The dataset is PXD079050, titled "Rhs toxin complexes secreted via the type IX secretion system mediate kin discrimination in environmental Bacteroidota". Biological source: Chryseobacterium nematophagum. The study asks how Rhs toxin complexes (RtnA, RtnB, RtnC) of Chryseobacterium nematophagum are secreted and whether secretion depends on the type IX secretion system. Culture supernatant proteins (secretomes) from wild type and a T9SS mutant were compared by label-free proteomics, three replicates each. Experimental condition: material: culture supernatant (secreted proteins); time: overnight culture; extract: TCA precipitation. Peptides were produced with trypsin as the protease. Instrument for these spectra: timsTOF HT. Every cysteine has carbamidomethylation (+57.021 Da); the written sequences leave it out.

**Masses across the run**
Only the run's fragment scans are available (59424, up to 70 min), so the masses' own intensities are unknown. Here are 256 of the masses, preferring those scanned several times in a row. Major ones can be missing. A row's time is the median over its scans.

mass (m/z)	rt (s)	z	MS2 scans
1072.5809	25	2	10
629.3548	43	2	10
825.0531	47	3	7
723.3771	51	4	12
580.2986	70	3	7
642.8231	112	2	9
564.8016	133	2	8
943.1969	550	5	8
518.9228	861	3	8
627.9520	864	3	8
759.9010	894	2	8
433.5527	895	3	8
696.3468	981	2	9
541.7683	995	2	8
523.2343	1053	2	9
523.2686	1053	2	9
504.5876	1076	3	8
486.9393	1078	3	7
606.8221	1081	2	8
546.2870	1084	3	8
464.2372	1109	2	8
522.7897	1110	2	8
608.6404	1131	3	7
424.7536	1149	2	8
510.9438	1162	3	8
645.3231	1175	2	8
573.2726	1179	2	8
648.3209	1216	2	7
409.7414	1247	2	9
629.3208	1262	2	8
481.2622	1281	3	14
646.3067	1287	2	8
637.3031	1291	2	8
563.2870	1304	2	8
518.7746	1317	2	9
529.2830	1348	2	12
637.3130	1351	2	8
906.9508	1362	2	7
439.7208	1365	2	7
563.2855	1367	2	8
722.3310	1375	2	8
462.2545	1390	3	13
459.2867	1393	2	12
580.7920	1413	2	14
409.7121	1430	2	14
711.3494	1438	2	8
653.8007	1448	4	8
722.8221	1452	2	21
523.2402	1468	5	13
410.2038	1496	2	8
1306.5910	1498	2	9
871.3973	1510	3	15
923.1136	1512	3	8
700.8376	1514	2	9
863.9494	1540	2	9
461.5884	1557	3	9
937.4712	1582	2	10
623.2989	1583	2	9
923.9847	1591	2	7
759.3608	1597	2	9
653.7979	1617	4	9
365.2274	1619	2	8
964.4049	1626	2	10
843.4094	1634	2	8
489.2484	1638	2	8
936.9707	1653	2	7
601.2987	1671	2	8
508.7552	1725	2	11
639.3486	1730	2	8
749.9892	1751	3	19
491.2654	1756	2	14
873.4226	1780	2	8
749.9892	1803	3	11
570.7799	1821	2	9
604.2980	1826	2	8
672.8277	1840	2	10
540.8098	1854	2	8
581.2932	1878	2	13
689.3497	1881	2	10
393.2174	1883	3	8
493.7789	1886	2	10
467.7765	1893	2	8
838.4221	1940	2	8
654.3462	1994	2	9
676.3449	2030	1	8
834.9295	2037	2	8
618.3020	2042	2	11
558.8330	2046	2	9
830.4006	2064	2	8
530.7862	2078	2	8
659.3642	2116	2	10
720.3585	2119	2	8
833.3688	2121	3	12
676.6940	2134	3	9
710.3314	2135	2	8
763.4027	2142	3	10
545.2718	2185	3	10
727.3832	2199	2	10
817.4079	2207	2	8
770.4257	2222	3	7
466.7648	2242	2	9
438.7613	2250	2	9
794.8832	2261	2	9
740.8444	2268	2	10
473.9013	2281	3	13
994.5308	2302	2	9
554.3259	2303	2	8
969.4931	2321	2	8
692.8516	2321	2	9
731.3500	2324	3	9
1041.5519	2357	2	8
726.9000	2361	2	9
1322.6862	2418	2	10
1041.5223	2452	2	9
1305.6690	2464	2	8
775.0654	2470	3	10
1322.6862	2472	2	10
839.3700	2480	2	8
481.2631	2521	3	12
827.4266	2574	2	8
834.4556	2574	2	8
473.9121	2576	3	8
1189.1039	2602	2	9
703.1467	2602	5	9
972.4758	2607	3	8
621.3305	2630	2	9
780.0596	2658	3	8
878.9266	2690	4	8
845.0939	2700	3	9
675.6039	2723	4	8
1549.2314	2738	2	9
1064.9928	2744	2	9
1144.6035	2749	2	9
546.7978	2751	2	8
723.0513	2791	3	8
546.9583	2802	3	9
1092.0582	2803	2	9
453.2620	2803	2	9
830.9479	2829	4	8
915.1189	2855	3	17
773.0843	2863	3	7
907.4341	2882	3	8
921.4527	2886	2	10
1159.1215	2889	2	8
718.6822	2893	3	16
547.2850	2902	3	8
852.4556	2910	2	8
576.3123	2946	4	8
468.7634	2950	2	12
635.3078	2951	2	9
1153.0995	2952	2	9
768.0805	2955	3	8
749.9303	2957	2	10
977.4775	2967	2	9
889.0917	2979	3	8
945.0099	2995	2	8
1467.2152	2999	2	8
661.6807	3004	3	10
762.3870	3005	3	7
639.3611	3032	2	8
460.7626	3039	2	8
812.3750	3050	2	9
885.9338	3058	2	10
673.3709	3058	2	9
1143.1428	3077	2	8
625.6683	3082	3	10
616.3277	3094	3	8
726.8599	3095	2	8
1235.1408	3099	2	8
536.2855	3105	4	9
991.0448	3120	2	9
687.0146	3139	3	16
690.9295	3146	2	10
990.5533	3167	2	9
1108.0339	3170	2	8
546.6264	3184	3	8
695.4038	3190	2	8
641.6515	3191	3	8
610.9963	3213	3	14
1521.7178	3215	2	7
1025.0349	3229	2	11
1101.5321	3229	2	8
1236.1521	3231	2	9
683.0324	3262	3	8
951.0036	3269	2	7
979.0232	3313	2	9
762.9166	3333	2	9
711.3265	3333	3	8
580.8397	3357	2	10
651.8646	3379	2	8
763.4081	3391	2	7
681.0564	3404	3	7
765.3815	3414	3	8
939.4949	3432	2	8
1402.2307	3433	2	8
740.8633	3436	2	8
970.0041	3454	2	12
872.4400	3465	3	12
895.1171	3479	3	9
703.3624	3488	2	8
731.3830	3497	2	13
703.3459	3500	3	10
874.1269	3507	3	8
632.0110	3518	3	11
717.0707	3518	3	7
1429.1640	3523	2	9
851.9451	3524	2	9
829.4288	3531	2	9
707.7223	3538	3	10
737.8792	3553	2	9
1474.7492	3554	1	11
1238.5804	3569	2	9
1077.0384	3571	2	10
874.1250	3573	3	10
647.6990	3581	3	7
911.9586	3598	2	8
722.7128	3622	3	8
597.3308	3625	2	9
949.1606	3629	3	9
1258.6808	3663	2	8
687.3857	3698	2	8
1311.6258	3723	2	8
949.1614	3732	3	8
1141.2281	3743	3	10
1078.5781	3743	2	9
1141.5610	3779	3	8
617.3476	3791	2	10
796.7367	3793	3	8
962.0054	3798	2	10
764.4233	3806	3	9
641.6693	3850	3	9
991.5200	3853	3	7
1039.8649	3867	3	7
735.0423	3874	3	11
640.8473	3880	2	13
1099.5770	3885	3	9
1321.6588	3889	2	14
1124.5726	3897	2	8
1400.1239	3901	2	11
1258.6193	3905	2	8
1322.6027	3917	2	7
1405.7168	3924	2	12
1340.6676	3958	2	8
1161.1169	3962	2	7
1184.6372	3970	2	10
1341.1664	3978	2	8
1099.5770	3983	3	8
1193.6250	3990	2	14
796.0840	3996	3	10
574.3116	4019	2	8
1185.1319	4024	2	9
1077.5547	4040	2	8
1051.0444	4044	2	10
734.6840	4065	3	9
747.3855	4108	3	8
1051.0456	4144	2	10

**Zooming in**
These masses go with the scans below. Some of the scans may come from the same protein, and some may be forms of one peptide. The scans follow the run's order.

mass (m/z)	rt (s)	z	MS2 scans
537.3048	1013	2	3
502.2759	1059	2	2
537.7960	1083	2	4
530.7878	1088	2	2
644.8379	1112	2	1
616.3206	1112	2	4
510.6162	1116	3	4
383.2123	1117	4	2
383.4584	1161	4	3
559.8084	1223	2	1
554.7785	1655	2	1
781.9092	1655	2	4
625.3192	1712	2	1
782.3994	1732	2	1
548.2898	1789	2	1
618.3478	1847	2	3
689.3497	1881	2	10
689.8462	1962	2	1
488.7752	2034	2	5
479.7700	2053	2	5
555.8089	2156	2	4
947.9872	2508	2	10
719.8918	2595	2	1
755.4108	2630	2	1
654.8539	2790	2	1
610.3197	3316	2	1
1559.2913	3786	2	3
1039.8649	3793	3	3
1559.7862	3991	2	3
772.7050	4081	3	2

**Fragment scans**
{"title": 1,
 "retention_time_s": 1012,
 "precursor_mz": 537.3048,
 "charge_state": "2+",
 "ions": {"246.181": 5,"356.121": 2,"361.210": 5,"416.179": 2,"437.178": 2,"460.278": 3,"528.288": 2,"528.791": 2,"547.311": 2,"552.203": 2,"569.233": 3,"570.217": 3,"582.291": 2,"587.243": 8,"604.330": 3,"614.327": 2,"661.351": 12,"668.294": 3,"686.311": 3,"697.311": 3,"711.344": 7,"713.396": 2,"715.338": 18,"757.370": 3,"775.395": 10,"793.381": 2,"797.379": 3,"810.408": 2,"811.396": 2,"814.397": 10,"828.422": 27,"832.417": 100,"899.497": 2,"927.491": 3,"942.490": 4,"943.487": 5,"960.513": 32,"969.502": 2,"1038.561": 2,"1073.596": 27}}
Peak identities: y2 +VK = 246.181 | y3 +D = 361.210 | y4 +V = 460.278 | y5 +S = 547.311 | y6 +G = 604.330 | y7 +G = 661.351 | y8 +N = 775.395 | y9 +G = 832.417 | y10 +K = 960.513 | b7 = 614.327 | b8 +V = 713.396 | b9 +D = 828.422 | b10 +V = 927.491 | y10-17 = 943.487 | b9-18 = 810.408 | b9-17 = 811.396 | a10 = 899.497 | precursor-17^2+ = 528.791 | precursor = 1073.596
Ranked matches:
  LKGNGGSVDVK 0.99

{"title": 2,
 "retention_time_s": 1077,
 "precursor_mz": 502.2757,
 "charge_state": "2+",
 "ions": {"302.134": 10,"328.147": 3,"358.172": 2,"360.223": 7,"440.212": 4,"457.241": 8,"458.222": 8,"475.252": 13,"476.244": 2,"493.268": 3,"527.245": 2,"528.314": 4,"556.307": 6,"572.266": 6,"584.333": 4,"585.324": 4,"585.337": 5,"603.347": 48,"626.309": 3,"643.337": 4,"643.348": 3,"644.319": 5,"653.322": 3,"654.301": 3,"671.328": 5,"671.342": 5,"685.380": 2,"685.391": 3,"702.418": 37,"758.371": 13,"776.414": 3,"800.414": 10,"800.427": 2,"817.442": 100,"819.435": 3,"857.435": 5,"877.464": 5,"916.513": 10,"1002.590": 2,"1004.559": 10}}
Peak identities: y3 +NVK = 360.223 | y4 +D = 475.252 | y5 +K = 603.347 | y6 +V = 702.418 | y7 +D = 817.442 | y8 +V = 916.513 | b3 +SVD = 302.134 | b6 +VKD = 644.319 | b7 +N = 758.371 | b8 +V = 857.435 | y4-18 = 457.241 | y4-17 = 458.222 | y5-18 = 585.337 | y6-17 = 685.391 | y7-17 = 800.414 | b6-18 = 626.309 | precursor-18^2+ = 493.268 | internal KDN = 358.172
Ranked matches:
  SVDVKDNVK 0.99

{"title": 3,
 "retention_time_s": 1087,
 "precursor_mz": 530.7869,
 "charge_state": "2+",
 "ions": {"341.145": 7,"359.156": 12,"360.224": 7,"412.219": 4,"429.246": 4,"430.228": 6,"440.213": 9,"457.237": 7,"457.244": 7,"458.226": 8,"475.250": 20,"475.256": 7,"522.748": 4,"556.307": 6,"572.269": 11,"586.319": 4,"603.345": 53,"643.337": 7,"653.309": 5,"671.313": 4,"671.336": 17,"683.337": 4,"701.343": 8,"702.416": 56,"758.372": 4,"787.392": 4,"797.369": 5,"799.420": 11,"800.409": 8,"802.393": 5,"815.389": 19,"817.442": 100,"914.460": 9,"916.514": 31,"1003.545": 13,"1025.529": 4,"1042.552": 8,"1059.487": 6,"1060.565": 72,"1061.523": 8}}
Relative to scan 2, the neutral mass is about 57.02 Da heavier. Shared peaks include that scan's y3, y4, y5, y6, y7 and y8. Shifted by that mass: that scan's b3 to 359.156 (b4 here), b6 to 701.343 (b7 here), b7 to 815.389 (b8 here), b8 to 914.460 (b9 here).
Peak identities: y3 +NVK = 360.224 | y4 +D = 475.250 | y5 +K = 603.345 | y6 +V = 702.416 | y7 +D = 817.442 | y8 +V = 916.514 | y9 +S = 1003.545 | b4 = 359.156 | b5 +V = 458.226 | b6 +K = 586.319 | b7 +D = 701.343 | b8 +N = 815.389 | b9 +V = 914.460 | y4-18 = 457.237 | y7-17 = 800.409 | b4-18 = 341.145 | b5-18 = 440.213 | b7-18 = 683.337 | a5 = 430.228 | a8 = 787.392 | precursor = 1060.565
Ranked matches:
  GSVDVKDNVK 0.99

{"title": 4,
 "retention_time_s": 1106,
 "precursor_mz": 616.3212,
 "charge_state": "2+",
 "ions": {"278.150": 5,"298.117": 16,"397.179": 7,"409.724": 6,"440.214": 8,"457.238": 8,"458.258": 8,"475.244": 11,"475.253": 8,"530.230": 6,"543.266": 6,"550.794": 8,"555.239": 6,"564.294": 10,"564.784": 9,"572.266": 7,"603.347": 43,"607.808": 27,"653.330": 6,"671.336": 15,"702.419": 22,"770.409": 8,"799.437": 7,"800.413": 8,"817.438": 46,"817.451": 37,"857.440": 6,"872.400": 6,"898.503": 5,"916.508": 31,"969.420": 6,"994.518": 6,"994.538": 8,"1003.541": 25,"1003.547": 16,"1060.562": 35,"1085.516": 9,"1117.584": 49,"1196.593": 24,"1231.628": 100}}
Against scan 3, this peptide measures about 171.07 Da heavier. Shared peaks include that scan's y4, y5, y6, y7, y8 and y9. Moved by the same mass: scan 3's b4 to 530.230 (b6 here), b7 to 872.400 (b9 here), b9 to 1085.516 (b11 here).
Peak identities: y4 = 475.253 | y5 +K = 603.347 | y6 +V = 702.419 | y7 +D = 817.438 | y8 +V = 916.508 | y9 +S = 1003.541 | y10 +G = 1060.562 | y11 +G = 1117.584 | b6 = 530.230 | b9 +VKD = 872.400 | b11 +NV = 1085.516 | b11^2+ = 543.266 | y4-18 = 457.238 | y7-18 = 799.437 | y7-17 = 800.413 | y8-18 = 898.503 | b4-18 = 298.117 | b5-18 = 397.179 | b10-17 = 969.420 | precursor-17^2+ = 607.808 | precursor = 1231.628
Ranked matches:
  NGGSVDVKDNVK 0.99

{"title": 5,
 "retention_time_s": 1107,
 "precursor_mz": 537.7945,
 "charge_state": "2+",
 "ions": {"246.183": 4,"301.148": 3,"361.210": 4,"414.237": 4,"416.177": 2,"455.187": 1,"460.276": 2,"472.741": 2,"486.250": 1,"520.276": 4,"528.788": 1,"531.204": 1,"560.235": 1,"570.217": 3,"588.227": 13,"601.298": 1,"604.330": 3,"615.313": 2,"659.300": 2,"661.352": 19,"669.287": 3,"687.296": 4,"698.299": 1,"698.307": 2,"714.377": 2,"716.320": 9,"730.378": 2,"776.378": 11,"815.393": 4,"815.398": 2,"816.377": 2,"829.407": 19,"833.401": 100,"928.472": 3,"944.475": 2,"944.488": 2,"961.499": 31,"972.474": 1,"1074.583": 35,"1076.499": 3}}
Relative to scan 1, this peptide measures about 0.98 Da heavier. The peaks in common include that scan's y2, y3, y4, y6 and y7. Moved by the same mass: that scan's b7 to 615.313, b8 to 714.377, b9 to 829.407, b10 to 928.472, y8 to 776.378.
Peak identities: y2 +VK = 246.183 | y3 +D = 361.210 | y4 +V = 460.276 | y6 +GS = 604.330 | y7 +G = 661.352 | y8 +N[+0.9840] = 776.378 | y9 +G = 833.401 | y10 +K = 961.499 | b4 = 414.237 | b7 +GGS = 615.313 | b8 +V = 714.377 | b9 +D = 829.407 | b10 +V = 928.472 | y9-18 = 815.393 | y9-17 = 816.377 | y10-17 = 944.475 | y10-17^2+ = 472.741 | precursor-18^2+ = 528.788 | precursor = 1074.583
Ranked matches:
  LKGN[+0.9840]GGSVDVK 0.99

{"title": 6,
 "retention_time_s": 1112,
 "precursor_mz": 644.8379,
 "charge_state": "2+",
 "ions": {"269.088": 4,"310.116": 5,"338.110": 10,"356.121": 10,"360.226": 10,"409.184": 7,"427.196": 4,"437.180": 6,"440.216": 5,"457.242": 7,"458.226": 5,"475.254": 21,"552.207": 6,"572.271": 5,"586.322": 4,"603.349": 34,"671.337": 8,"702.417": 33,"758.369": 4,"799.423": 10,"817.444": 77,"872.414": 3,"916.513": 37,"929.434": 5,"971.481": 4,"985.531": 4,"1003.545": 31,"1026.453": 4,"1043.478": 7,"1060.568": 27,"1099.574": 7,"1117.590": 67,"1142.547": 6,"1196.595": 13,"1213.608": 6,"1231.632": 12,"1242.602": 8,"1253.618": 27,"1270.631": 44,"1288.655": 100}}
Relative to scan 4, the neutral mass is about 57.03 Da heavier. Recurring here: scan 4's y4, y5, y6, y7, y8, y9, y10 and y11. Shifted by that mass: that scan's b9 to 929.434 (b10 here), b11 to 1142.547 (b12 here).
Peak identities: y3 +NVK = 360.226 | y4 +D = 475.254 | y5 +K = 603.349 | y6 +V = 702.417 | y7 +D = 817.444 | y8 +V = 916.513 | y9 +S = 1003.545 | y10 +G = 1060.568 | y11 +G = 1117.590 | y12 +N = 1231.632 | b10 = 929.434 | b11 +N = 1043.478 | b12 +V = 1142.547 | y4-18 = 457.242 | y4-17 = 458.226 | y5-17 = 586.322 | y9-18 = 985.531 | y11-18 = 1099.574 | b4-17 = 269.088 | b5-17 = 356.121 | b11-17 = 1026.453 | precursor = 1288.655
Ranked matches:
  GNGGSVDVKDNVK 0.90

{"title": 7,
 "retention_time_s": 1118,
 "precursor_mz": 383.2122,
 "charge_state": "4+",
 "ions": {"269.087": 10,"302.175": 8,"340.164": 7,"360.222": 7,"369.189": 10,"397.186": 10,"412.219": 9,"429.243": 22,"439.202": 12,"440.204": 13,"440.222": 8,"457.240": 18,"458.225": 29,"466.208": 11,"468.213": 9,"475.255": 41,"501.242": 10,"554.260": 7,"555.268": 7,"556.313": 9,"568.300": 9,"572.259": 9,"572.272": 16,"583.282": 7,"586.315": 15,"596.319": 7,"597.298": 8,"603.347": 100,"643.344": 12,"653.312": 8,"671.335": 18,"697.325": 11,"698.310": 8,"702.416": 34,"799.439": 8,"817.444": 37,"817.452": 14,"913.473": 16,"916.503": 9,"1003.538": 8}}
Relative to scan 6, this peptide measures about 241.16 Da heavier. Shared peaks include scan 6's y3, y4, y5, y6, y7, y8 and y9.
Peak identities: y3 +NVK = 360.222 | y4 +D = 475.255 | y5 +K = 603.347 | y5^2+ = 302.175 | y6 +V = 702.416 | y7 +D = 817.444 | y8 +V = 916.503 | y9 +S = 1003.538 | y4-18 = 457.240 | y4-17 = 458.225 | y5-17 = 586.315 | y7-18 = 799.439 | b7-18 = 596.319 | b7-17 = 597.298
Ranked matches:
  LKGNGGSVDVKDNVK 0.99

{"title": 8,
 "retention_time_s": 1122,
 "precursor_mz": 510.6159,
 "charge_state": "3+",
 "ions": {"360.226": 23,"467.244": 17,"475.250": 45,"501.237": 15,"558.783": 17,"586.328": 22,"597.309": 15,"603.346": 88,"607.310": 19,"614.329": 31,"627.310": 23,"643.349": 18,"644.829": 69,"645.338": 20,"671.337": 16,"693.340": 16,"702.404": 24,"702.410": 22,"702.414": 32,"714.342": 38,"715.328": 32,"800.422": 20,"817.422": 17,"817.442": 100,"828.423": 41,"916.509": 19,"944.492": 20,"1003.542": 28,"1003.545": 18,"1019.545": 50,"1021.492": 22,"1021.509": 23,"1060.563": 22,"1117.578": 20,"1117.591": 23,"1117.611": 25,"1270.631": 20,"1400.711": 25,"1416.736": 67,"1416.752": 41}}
Same neutral mass as scan 7, at another charge and at about the same time. The peaks in common include that scan's y3, y4, y5, y6, y7, y8 and y9.
Peak identities: y3 +NVK = 360.226 | y4 +D = 475.250 | y5 +K = 603.346 | y6 +V = 702.414 | y7 +D = 817.442 | y8 +V = 916.509 | y9 +S = 1003.542 | y10 +G = 1060.563 | y11 +G = 1117.578 | y13^2+ +GN = 644.829 | y14 +K = 1416.752 | b7 = 614.329 | b9 +VD = 828.423 | y7-17 = 800.422 | y12-18^2+ = 607.310 | y13-18 = 1270.631 | a7 = 586.328
Ranked matches:
  LKGNGGSVDVKDNVK 0.99

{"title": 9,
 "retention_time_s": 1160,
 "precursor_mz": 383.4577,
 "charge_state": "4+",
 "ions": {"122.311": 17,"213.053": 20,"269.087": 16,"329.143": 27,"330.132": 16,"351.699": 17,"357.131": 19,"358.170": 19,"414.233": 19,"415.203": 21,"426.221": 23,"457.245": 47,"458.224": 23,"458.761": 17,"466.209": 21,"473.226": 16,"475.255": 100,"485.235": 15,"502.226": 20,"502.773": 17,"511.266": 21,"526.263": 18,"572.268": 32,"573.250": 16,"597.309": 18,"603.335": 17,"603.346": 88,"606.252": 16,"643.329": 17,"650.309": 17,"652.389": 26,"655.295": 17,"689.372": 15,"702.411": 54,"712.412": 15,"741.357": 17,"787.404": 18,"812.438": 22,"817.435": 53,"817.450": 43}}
Against scan 8, this peptide measures about 0.98 Da heavier. Shared peaks include scan 8's y4, y5, y6 and y7.
Peak identities: y4 = 475.255 | y5 +K = 603.346 | y6 +V = 702.411 | y7 +D = 817.435 | y8^2+ +V = 458.761 | b4 = 414.233 | b9^2+ = 415.203 | b13^2+ = 643.329 | y4-18 = 457.245 | y4-17 = 458.224 | b7-18 = 597.309 | internal DNV = 329.143 | internal KDN = 358.170
Ranked matches:
  LKGN[+0.9840]GGSVDVKDNVK 0.95

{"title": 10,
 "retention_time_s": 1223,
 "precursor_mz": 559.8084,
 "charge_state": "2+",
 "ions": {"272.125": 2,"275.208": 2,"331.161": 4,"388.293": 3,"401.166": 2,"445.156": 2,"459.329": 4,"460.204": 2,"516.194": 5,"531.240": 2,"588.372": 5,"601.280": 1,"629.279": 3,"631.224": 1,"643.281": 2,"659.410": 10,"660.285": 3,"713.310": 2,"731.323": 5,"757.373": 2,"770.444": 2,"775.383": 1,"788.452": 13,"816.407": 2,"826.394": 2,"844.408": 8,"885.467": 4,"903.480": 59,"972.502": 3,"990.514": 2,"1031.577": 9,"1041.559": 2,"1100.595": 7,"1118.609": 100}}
Peak identities: y5 = 588.372 | y7 +AQ[+0.9840] = 788.452 | y8 +D = 903.480 | y9 +K = 1031.577 | b3 +SKD = 331.161 | b5 +AQ[+0.9840] = 531.240 | b9 = 972.502 | y7-18 = 770.444 | y8-18 = 885.467 | precursor = 1118.609
Ranked matches:
  SKDAQ[+0.9840]KALEK 0.70
  SKDQ[+0.9840]AKALEK 0.25
The order of two neighbouring residues is in doubt.

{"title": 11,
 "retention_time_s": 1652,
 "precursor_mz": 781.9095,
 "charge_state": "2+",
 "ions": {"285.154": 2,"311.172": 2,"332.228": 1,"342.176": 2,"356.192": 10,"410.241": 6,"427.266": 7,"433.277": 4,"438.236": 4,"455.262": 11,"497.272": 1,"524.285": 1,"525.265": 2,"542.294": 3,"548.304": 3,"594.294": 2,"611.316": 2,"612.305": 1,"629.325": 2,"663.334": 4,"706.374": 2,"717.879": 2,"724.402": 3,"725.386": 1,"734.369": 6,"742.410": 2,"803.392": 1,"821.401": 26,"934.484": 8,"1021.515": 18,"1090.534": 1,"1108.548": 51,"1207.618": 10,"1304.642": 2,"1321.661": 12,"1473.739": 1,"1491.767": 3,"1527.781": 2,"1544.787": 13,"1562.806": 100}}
Peak identities: y3 +KGK = 332.228 | y4 +T = 433.277 | y5 +D = 548.304 | y6 +D = 663.334 | y7 +A = 734.369 | y8 +S = 821.401 | y9 +I = 934.484 | y10 +S = 1021.515 | y11 +S = 1108.548 | y12 +V = 1207.618 | y13 +N = 1321.661 | y14^2+ +L = 717.879 | y15 +G = 1491.767 | b4 = 356.192 | b5 +V = 455.262 | b6 +S = 542.294 | b7 +S = 629.325 | b8 +I = 742.410 | y8-18 = 803.392 | y11-18 = 1090.534 | y13-17 = 1304.642 | b5-17 = 438.236 | b6-18 = 524.285 | b6-17 = 525.265 | b7-18 = 611.316 | b7-17 = 612.305 | b8-18 = 724.402 | b8-17 = 725.386 | a5 = 427.266 | precursor = 1562.806 | internal GLN = 285.154
Ranked matches:
  AGLNVSSISADDTKGK 0.99

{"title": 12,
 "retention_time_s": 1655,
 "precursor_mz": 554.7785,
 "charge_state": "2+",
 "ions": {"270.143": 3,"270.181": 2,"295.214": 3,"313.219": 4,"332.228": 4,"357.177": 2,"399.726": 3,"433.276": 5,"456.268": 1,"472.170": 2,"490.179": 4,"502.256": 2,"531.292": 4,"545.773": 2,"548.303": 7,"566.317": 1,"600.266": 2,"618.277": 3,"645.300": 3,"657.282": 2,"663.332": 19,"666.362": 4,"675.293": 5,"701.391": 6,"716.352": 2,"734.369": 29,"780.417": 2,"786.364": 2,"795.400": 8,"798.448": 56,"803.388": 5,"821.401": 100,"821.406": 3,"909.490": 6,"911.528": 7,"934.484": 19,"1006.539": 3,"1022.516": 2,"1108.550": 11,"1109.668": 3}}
Against scan 11, this peptide measures about 454.26 Da lighter. Recurring here: scan 11's y3, y4, y5, y6, y7, y8 and y9.
Peak identities: y3 +KGK = 332.228 | y4 +T = 433.276 | y5 +D = 548.303 | y6 +D = 663.332 | y7 +A = 734.369 | y8 +S = 821.401 | y9 +I = 934.484 | y7-18 = 716.352 | y8-18 = 803.388 | y10-18^2+ = 502.256 | b3-18 = 270.143 | b4-18 = 357.177 | precursor-18^2+ = 545.773 | precursor = 1108.550
Ranked matches:
  SSISADDTKGK 0.99

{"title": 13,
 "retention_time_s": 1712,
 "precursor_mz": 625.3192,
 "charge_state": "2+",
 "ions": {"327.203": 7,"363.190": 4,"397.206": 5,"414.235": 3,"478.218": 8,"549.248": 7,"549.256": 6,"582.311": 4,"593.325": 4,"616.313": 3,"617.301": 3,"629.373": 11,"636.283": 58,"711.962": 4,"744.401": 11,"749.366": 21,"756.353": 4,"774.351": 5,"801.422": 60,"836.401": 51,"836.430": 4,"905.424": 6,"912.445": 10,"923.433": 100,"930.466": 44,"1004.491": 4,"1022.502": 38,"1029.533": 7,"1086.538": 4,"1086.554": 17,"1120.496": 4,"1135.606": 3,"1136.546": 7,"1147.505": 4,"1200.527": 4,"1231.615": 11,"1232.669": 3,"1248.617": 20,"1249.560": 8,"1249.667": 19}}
Peak identities: y3 +DTK = 363.190 | y4 +D = 478.218 | y5 +A = 549.248 | y6 +S = 636.283 | y7 +I = 749.366 | y8 +S = 836.401 | y9 +S = 923.433 | y10 +V = 1022.502 | y11 +N = 1136.546 | b3 +LNV = 327.203 | b4 +S = 414.235 | y9-18 = 905.424 | y10-18 = 1004.491 | b4-17 = 397.206 | precursor-18^2+ = 616.313
Ranked matches:
  LNVSSISADDTK 0.99

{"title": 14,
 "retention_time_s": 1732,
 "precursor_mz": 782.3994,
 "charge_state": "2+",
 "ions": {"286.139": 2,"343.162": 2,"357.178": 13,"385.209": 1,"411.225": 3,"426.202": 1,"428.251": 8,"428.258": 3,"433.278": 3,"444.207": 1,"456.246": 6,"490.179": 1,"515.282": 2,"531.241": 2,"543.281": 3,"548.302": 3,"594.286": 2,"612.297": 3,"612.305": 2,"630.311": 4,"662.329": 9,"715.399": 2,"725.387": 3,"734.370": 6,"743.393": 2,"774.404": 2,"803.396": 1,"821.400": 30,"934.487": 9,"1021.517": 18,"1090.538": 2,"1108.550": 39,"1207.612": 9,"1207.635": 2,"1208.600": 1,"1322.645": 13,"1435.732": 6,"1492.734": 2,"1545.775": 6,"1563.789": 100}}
Compared with scan 11, the neutral mass is about 0.98 Da heavier. The peaks in common include scan 11's y4, y5, y7, y8, y9, y10, y11 and y12. Moved by the same mass: scan 11's b4 to 357.178, b5 to 456.246, b6 to 543.281, b7 to 630.311, b8 to 743.393.
Peak identities: y4 = 433.278 | y5 +D = 548.302 | y7 +AD = 734.370 | y8 +S = 821.400 | y9 +I = 934.487 | y10 +S = 1021.517 | y11 +S = 1108.550 | y12 +V = 1207.612 | y13 +N[+0.9840] = 1322.645 | y14 +L = 1435.732 | y15 +G = 1492.734 | b4 = 357.178 | b5 +V = 456.246 | b6 +S = 543.281 | b7 +S = 630.311 | b8 +I = 743.393 | y8-18 = 803.396 | y11-18 = 1090.538 | b7-18 = 612.297 | b8-18 = 725.387 | a5 = 428.251 | a6 = 515.282 | a8 = 715.399 | precursor = 1563.789 | internal GLN[+0.9840] = 286.139 | internal GLN[+0.9840]V = 385.209
Ranked matches:
  AGLN[+0.9840]VSSISADDTKGK 0.99

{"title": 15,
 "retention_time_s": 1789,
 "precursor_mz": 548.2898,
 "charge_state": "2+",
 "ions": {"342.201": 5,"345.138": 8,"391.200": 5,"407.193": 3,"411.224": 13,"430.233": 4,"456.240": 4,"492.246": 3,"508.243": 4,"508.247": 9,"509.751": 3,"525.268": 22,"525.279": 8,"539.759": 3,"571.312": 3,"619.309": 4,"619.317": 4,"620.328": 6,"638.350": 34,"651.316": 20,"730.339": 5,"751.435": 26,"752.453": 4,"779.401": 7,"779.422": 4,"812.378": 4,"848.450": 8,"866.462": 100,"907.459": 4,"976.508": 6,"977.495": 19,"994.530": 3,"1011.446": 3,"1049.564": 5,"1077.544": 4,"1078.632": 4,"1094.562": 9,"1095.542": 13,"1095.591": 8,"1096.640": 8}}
Peak identities: nothing assigned
Ranked matches: unassigned

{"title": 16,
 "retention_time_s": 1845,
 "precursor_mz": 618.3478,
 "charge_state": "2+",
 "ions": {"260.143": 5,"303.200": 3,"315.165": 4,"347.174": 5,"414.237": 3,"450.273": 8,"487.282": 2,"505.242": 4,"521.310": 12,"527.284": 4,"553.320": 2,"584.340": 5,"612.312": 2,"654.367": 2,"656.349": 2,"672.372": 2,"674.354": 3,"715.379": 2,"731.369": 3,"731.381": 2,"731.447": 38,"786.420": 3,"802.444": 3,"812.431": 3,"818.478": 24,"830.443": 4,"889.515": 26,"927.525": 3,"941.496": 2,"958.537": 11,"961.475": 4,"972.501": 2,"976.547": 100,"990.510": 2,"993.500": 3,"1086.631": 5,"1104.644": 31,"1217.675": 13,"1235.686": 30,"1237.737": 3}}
Peak identities: y3 +GVK = 303.200 | y4 +F = 450.273 | y5 +A = 521.310 | y7 +PI = 731.447 | y8 +S = 818.478 | y9 +A = 889.515 | y10 +S = 976.547 | y11 +K = 1104.644 | b2 +MK = 260.143 | b3 +S = 347.174 | b5 +AS = 505.242 | b7 +PI = 715.379 | b8 +A = 786.420 | b10 +FG = 990.510 | y10-18 = 958.537 | y11-18 = 1086.631 | b10-18 = 972.501 | precursor = 1235.686
Ranked matches:
  MKSASPIAFGVK 0.99

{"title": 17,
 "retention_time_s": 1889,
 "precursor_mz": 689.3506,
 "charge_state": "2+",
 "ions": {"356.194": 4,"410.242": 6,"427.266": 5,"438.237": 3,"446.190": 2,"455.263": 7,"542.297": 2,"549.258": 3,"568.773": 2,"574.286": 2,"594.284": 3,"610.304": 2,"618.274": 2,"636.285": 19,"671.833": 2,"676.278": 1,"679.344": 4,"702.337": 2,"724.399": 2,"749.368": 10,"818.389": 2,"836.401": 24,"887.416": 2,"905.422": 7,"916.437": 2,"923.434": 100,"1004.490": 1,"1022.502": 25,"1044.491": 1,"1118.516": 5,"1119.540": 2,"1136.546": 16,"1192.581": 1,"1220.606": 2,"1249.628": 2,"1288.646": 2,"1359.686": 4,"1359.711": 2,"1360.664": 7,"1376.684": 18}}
Against scan 13, the neutral mass is about 128.06 Da heavier. Recurring here: scan 13's y5, y6, y7, y8, y9, y10 and y11. Shifted by that mass: scan 13's b3 to 455.263 (b5 here), b4 to 542.297 (b6 here).
Peak identities: y5 = 549.258 | y6 +S = 636.285 | y7 +I = 749.368 | y8 +S = 836.401 | y9 +S = 923.434 | y10 +V = 1022.502 | y11 +N = 1136.546 | y11^2+ = 568.773 | y12 +L = 1249.628 | b4 = 356.194 | b5 +V = 455.263 | b6 +S = 542.297 | y6-18 = 618.274 | y8-18 = 818.389 | y9-18 = 905.422 | y10-18 = 1004.490 | y13-18 = 1288.646 | b5-17 = 438.237 | b8-18 = 724.399 | a5 = 427.266
Ranked matches:
  AGLNVSSISADDTK 0.99

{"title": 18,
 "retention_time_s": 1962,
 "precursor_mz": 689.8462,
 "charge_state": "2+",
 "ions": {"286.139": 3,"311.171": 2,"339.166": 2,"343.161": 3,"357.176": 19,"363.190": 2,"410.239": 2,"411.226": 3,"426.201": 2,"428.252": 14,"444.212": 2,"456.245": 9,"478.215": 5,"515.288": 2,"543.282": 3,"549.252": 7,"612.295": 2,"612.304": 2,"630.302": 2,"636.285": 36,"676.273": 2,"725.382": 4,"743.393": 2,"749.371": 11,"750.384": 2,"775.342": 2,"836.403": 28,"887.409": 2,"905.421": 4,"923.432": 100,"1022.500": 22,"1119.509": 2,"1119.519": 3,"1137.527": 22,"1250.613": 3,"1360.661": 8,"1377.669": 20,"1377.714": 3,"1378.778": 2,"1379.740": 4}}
Relative to scan 17, the neutral mass is about 0.99 Da heavier. Shared peaks include scan 17's y5, y6, y7, y8, y9 and y10. Moved by the same mass: that scan's b4 to 357.176, b5 to 456.245, b6 to 543.282, y11 to 1137.527, y12 to 1250.613.
Peak identities: y3 +DTK = 363.190 | y4 +D = 478.215 | y5 +A = 549.252 | y6 +S = 636.285 | y7 +I = 749.371 | y8 +S = 836.403 | y9 +S = 923.432 | y10 +V = 1022.500 | y11 +N[+0.9840] = 1137.527 | y12 +L = 1250.613 | b4 = 357.176 | b5 +V = 456.245 | b6 +S = 543.282 | b8 +SI = 743.393 | y9-18 = 905.421 | y11-18 = 1119.519 | b4-18 = 339.166 | b7-18 = 612.295 | b8-18 = 725.382 | a5 = 428.252 | internal GLN[+0.9840] = 286.139
Ranked matches:
  AGLN[+0.9840]VSSISADDTK 0.99

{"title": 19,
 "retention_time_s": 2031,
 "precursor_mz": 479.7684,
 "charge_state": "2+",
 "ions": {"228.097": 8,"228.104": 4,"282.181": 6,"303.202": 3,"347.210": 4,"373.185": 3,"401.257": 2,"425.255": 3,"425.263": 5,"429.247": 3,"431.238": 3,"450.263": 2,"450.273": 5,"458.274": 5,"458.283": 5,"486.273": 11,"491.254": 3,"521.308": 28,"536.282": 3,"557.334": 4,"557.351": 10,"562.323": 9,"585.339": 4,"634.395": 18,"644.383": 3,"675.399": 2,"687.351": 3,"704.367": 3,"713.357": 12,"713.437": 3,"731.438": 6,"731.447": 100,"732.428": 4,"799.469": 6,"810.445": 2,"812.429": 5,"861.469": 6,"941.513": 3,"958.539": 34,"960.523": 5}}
Against scan 16, this peptide measures about 277.16 Da lighter. The peaks in common include that scan's y3, y4, y5 and y7. Moved by the same mass: scan 16's b10 to 713.357 (b8 here).
Peak identities: y3 +GVK = 303.202 | y4 +F = 450.273 | y5 +A = 521.308 | y6 +I = 634.395 | y7 +P = 731.447 | b3 +S[-18.0106]AS = 228.097 | b8 = 713.357 | b9 +V = 812.429 | b6-18 = 491.254 | precursor = 958.539 | internal PIA = 282.181 | internal PIAF = 429.247 | internal PIAFG = 486.273 | internal PIAFGV = 585.339
Ranked matches:
  S[-18.0106]ASPIAFGVK 0.55
  SAS[-18.0106]PIAFGVK 0.35
Too few site-determining ions to place the modification firmly.

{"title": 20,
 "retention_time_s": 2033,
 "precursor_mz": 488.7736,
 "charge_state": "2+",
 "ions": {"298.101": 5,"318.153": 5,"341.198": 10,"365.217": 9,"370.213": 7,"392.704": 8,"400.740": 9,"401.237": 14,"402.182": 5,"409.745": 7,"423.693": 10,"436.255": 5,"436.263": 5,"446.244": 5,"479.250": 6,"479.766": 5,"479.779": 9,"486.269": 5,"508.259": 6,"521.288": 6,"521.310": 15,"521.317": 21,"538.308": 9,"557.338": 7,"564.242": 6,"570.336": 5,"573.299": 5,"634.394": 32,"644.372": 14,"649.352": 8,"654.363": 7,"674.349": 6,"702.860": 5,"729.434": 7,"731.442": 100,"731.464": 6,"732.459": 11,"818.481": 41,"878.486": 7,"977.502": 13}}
Against scan 16, this peptide measures about 259.15 Da lighter. Recurring here: that scan's y5, y7 and y8.
Peak identities: y5 = 521.310 | y6 +I = 634.394 | y7 +P = 731.442 | y8 +S = 818.481 | y8^2+ = 409.745 | b7 = 674.349 | y8-18^2+ = 400.740 | y9-18^2+ = 436.255 | precursor-18^2+ = 479.766 | internal PIAFG = 486.269
Ranked matches:
  SASPIAFGVK 0.90

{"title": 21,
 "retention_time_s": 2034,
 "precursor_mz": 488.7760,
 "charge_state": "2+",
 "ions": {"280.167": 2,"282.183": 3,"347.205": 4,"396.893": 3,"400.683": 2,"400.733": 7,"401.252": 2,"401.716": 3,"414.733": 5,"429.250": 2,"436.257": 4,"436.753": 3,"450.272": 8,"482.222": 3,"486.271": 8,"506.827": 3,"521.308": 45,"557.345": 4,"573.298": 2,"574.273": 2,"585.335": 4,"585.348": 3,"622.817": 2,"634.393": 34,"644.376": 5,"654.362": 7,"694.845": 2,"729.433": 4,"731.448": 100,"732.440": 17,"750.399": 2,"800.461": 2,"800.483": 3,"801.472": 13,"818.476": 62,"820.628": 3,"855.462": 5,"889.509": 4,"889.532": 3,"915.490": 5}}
Same precursor as scan 20 and at about the same time. Recurring here: scan 20's y5, y6, y7 and y8.
Peak identities: y4 = 450.272 | y5 +A = 521.308 | y6 +I = 634.393 | y7 +P = 731.448 | y8 +S = 818.476 | y9 +A = 889.509 | y8-18 = 800.461 | y8-18^2+ = 400.733 | y9-18^2+ = 436.257 | y9-17^2+ = 436.753 | internal PIA = 282.183 | internal PIAF = 429.250 | internal PIAFG = 486.271 | internal PIAFGV = 585.335
Ranked matches:
  SASPIAFGVK 0.99

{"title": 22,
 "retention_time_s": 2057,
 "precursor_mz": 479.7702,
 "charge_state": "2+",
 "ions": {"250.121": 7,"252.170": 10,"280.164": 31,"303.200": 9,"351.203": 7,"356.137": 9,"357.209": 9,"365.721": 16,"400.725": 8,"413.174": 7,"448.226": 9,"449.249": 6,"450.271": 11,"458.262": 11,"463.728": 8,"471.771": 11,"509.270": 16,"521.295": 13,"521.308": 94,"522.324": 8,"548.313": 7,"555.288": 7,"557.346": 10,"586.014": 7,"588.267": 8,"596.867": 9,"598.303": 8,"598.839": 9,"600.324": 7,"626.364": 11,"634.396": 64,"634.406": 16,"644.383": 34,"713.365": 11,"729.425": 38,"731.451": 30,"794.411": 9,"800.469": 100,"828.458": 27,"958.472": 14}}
Compared with scan 20, this peptide measures about 18.01 Da lighter. Recurring here: scan 20's y5, y6 and y7. Moved by the same mass: that scan's y8 to 800.469.
Peak identities: y3 +GVK = 303.200 | y4 +F = 450.271 | y5 +A = 521.308 | y6 +I = 634.396 | y7 +P = 731.451 | y8 +S[-18.0106] = 800.469 | b6 = 509.270 | b8 +FG = 713.365 | b9-18 = 794.411 | internal S[-18.0106]PI = 280.164 | internal AS[-18.0106]PI = 351.203
Ranked matches:
  SAS[-18.0106]PIAFGVK 0.85

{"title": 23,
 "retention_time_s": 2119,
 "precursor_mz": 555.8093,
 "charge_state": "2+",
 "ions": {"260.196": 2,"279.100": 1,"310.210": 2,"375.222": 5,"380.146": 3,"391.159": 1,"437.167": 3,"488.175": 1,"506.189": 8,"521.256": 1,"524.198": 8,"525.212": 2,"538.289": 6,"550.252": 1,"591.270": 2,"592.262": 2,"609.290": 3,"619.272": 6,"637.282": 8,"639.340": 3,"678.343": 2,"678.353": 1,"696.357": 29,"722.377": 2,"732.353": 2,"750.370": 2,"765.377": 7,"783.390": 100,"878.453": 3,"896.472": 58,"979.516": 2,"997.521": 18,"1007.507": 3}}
Peak identities: nothing assigned
Ranked matches: no peptide assigned

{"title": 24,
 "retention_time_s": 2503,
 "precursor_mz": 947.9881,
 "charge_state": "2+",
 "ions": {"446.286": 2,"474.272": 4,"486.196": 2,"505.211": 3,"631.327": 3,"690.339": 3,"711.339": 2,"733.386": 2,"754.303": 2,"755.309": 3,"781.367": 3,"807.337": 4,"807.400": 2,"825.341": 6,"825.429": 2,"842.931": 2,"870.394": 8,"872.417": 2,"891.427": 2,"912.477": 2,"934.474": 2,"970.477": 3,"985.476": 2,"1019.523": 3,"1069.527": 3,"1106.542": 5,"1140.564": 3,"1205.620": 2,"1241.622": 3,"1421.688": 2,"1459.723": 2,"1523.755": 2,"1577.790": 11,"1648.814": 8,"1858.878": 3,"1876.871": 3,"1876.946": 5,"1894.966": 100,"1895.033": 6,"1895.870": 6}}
Peak identities: y8 = 891.427 | y9 +K = 1019.523 | y10 +S = 1106.542 | y11 +V = 1205.620 | y13 +TD = 1421.688 | y13^2+ = 711.339 | y15 +GV = 1577.790 | y16 +A = 1648.814 | b5 = 474.272 | b7 +TD = 690.339 | precursor = 1894.966
Ranked matches:
  FVAGVTDVSKEMGGIQEK 0.90

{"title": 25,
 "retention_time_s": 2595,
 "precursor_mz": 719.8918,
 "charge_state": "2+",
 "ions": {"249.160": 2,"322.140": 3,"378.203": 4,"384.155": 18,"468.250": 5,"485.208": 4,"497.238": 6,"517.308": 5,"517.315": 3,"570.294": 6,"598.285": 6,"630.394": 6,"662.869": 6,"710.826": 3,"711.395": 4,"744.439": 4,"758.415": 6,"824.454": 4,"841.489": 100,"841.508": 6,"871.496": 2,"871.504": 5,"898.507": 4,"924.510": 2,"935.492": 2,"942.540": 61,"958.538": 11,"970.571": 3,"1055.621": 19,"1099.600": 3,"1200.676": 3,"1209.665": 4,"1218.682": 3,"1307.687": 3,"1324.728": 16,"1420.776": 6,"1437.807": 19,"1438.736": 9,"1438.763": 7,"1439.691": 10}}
Peak identities: y5 = 517.308 | y6 +I = 630.394 | y7 +N = 744.439 | y8 +P = 841.489 | y9 +T = 942.540 | y10 +I = 1055.621 | y11 +Y = 1218.682 | b3 +GYY = 384.155 | b4 +I = 497.238 | b5 +T = 598.285 | y8-17 = 824.454 | y11-18 = 1200.676 | a5 = 570.294 | precursor = 1438.763 | internal YIT = 378.203
Ranked matches:
  GYYITPNIGLTAR 0.99

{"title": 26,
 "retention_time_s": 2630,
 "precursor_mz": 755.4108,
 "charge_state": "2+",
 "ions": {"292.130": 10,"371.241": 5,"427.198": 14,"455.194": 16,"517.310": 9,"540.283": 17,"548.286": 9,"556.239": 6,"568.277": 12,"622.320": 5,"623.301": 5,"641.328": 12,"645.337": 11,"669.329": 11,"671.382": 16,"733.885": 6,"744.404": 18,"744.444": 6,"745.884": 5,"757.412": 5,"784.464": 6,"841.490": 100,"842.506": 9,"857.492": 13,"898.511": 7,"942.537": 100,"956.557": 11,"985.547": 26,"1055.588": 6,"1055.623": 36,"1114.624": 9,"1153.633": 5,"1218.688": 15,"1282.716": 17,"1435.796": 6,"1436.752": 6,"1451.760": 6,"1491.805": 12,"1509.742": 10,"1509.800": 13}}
Against scan 25, the neutral mass is about 71.04 Da heavier. Shared peaks include scan 25's y5, y7, y8, y9, y10 and y11. Shifted by that mass: that scan's b3 to 455.194 (b4 here), b4 to 568.277 (b5 here), b5 to 669.329 (b6 here).
Peak identities: y5 = 517.310 | y7 +NI = 744.444 | y8 +P = 841.490 | y9 +T = 942.537 | y10 +I = 1055.623 | y11 +Y = 1218.688 | b3 +AGY = 292.130 | b4 +Y = 455.194 | b5 +I = 568.277 | b6 +T = 669.329 | a4 = 427.198 | a5 = 540.283 | a6 = 641.328 | precursor = 1509.800
Ranked matches:
  AGYYITPNIGLTAR 0.90

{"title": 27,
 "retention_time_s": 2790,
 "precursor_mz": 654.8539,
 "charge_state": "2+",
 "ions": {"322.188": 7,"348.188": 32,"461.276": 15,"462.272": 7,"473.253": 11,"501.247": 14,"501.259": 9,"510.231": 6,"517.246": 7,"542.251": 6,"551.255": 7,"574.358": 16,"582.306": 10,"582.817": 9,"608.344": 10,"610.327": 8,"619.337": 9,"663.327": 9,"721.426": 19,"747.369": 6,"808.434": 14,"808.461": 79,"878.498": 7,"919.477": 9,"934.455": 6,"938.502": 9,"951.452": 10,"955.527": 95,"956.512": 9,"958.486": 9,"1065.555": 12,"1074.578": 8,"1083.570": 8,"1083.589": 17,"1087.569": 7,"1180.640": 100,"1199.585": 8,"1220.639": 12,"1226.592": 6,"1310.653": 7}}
Peak identities: y3 +NSK = 348.188 | y4 +I = 461.276 | y5 +L = 574.358 | y6 +F = 721.426 | y7 +S = 808.461 | y8 +F = 955.527 | y9 +Q = 1083.589 | y10 +P = 1180.640 | y11^2+ +G = 619.337 | b5 = 501.247 | y8-17 = 938.502 | y10-17^2+ = 582.306 | y11-17 = 1220.639 | y11-18^2+ = 610.327 | a5 = 473.253
Ranked matches:
  AGPQFSFLINSK 0.99

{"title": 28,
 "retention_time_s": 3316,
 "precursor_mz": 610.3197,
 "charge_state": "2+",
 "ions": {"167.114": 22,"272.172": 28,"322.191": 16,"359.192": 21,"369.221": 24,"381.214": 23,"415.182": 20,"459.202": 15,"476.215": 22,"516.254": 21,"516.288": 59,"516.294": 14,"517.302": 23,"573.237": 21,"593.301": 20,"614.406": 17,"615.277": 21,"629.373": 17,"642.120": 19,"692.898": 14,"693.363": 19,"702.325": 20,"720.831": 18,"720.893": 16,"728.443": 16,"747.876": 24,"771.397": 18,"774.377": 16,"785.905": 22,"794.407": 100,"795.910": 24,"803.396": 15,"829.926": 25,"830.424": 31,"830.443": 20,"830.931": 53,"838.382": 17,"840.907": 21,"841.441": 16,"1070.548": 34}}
Peak identities: nothing assigned
Ranked matches: no peptide assigned

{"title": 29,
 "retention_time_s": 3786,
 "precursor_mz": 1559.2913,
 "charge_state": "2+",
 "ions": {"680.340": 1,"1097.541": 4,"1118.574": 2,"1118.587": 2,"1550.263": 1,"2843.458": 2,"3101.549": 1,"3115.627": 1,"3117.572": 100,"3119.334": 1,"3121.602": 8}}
Peak identities: y7 = 680.340 | y11 = 1118.587 | b11 = 1097.541 | b28 = 2843.458 | precursor-18^2+ = 1550.263 | precursor = 3117.572
Ranked matches:
  AGFYGGVFANIPVASSFSVQPEVLYNGAGAK 0.60

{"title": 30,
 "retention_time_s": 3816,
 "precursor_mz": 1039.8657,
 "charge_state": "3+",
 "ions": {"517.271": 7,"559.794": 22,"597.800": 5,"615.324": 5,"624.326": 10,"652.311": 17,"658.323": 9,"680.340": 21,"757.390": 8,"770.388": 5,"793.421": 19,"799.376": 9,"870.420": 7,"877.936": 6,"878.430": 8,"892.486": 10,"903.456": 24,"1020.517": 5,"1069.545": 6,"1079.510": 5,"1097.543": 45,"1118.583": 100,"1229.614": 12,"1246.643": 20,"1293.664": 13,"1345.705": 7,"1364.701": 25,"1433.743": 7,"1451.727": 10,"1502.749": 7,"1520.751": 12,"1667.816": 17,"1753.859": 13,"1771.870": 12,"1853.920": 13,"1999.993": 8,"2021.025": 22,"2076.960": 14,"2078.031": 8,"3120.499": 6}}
Peak identities: y6 = 517.271 | y7 +Y = 680.340 | y8 +L = 793.421 | y9 +V = 892.486 | y11 +PE = 1118.583 | y11^2+ = 559.794 | y12 +Q = 1246.643 | y13 +V = 1345.705 | y17 = 1753.859 | y20 +PVA = 2021.025 | b7 = 652.311 | b8 +F = 799.376 | b9 +A = 870.420 | b11 +NI = 1097.543 | b13 +PV = 1293.664 | b14 +A = 1364.701 | b15 +S = 1451.727 | b20 = 1999.993 | y12-17 = 1229.614 | b16-18 = 1520.751 | b17-18 = 1667.816 | b19-18 = 1853.920 | a11 = 1069.545
Ranked matches:
  AGFYGGVFANIPVASSFSVQPEVLYNGAGAK 0.90

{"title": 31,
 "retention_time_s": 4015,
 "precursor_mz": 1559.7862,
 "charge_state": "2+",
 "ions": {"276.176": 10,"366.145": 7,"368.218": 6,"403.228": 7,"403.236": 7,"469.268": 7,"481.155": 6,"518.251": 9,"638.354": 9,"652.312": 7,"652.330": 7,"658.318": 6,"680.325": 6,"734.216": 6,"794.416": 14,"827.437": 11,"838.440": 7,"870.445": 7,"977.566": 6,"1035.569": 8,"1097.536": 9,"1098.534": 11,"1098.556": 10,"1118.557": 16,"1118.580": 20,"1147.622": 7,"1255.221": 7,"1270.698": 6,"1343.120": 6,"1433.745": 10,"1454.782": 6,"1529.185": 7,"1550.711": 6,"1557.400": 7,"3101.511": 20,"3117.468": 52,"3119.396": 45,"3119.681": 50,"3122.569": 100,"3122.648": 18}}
Peak identities: y5 = 403.228 | y7 +YN = 680.325 | y11 = 1118.580 | y14 +SVQ[+0.9840] = 1433.745 | b7 = 652.312 | b11 = 1097.536 | b11 isotope = 1098.534
Ranked matches:
  AGFYGGVFANIPVASSFSVQ[+0.9840]PEVLYNGAGAK 0.40
  AGFYGGVFANIPVASSFSVQPEVLYNGAGAK at M+1 0.15
Deamidation and a 13C precursor both add about 1 Da.

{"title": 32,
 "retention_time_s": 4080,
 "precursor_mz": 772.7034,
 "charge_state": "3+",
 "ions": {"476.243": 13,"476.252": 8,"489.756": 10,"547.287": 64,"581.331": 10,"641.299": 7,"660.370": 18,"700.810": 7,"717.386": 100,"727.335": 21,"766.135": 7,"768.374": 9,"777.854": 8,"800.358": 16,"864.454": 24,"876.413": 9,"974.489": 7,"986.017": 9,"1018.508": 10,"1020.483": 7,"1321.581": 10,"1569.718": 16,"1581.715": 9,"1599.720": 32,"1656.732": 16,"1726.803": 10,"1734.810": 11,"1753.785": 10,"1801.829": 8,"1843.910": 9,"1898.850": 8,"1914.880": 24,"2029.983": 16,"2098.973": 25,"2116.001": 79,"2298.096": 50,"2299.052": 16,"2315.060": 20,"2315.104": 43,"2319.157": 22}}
Peak identities: y4 = 476.243 | y5 +A = 547.287 | y6 +I = 660.370 | y7 +G = 717.386 | y8 +F = 864.454 | y9^2+ +N = 489.756 | y16 = 1801.829 | y19 +SIN = 2116.001 | b11^2+ = 641.299 | b14 +GNF = 1599.720 | b14^2+ = 800.358 | b15 +G = 1656.732 | y10-17 = 1018.508 | y17-17 = 1898.850 | y19-17 = 2098.973 | b12-17 = 1321.581 | b14-18 = 1581.715 | b16-18^2+ = 876.413
Ranked matches:
  SLSINYHGFFDGNFGIAEATR 0.90

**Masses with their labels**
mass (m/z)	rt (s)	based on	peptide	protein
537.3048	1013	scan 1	LKGNGGSVDVK	PorT family protein (A0A3M7LBI4)
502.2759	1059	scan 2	SVDVKDNVK	PorT family protein (A0A3M7LBI4)
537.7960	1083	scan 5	LKGN[+0.9840]GGSVDVK	PorT family protein (A0A3M7LBI4)
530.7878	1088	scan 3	GSVDVKDNVK	PorT family protein (A0A3M7LBI4)
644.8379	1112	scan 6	GNGGSVDVKDNVK	PorT family protein (A0A3M7LBI4)
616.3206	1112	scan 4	NGGSVDVKDNVK	PorT family protein (A0A3M7LBI4)
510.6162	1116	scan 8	LKGNGGSVDVKDNVK	PorT family protein (A0A3M7LBI4)
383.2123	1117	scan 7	LKGNGGSVDVKDNVK	PorT family protein (A0A3M7LBI4)
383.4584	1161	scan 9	LKGN[+0.9840]GGSVDVKDNVK	PorT family protein (A0A3M7LBI4)
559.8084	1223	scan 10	SKDAQ[+0.9840]KALEK (uncertain)	Glycosyltransferase family 1 protein (A0A3M7TJA3), if the peptide is right
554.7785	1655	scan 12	SSISADDTKGK	PorT family protein (A0A3M7LBI4)
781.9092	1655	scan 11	AGLNVSSISADDTKGK	PorT family protein (A0A3M7LBI4)
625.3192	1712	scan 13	LNVSSISADDTK	PorT family protein (A0A3M7LBI4)
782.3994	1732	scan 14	AGLN[+0.9840]VSSISADDTKGK	PorT family protein (A0A3M7LBI4)
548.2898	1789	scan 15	unlabelled	-
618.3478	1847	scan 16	MKSASPIAFGVK	PorT family protein (A0A3M7LBI4)
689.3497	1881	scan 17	AGLNVSSISADDTK	PorT family protein (A0A3M7LBI4)
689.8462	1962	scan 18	AGLN[+0.9840]VSSISADDTK	PorT family protein (A0A3M7LBI4)
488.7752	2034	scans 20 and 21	SASPIAFGVK	PorT family protein (A0A3M7LBI4)
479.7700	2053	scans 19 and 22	SAS[-18.0106]PIAFGVK	PorT family protein (A0A3M7LBI4)
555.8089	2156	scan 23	unlabelled	-
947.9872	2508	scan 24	FVAGVTDVSKEMGGIQEK	PorT family protein (A0A3M7LBI4)
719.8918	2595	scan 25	GYYITPNIGLTAR	PorT family protein (A0A3M7LBI4)
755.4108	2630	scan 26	AGYYITPNIGLTAR	PorT family protein (A0A3M7LBI4)
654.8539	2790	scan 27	AGPQFSFLINSK	PorT family protein (A0A3M7LBI4)
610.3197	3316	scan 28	unlabelled	-
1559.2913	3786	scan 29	AGFYGGVFANIPVASSFSVQPEVLYNGAGAK (uncertain)	PorT family protein (A0A3M7LBI4), if the peptide is right
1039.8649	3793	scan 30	AGFYGGVFANIPVASSFSVQPEVLYNGAGAK	PorT family protein (A0A3M7LBI4)
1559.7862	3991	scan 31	AGFYGGVFANIPVASSFSVQ[+0.9840]PEVLYNGAGAK (only a guess)	PorT family protein (A0A3M7LBI4), if the peptide is right
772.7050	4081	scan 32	SLSINYHGFFDGNFGIAEATR	Glycosyltransferase family 1 protein (A0A3M7TJA3)

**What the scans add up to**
- Scans 1, 2, 3, 4, 5, 6, 7, 8, 9, 11, 12, 13, 14, 16, 17, 18, 19, 20, 21, 22, 24, 25, 26, 27 and 30: 17 peptides of PorT family protein (D1632_11095, A0A3M7LBI4). These scans cover residues 26-84, 116-142 and 152-183 of its 198 residues. Scans 29 and 31 may belong here too.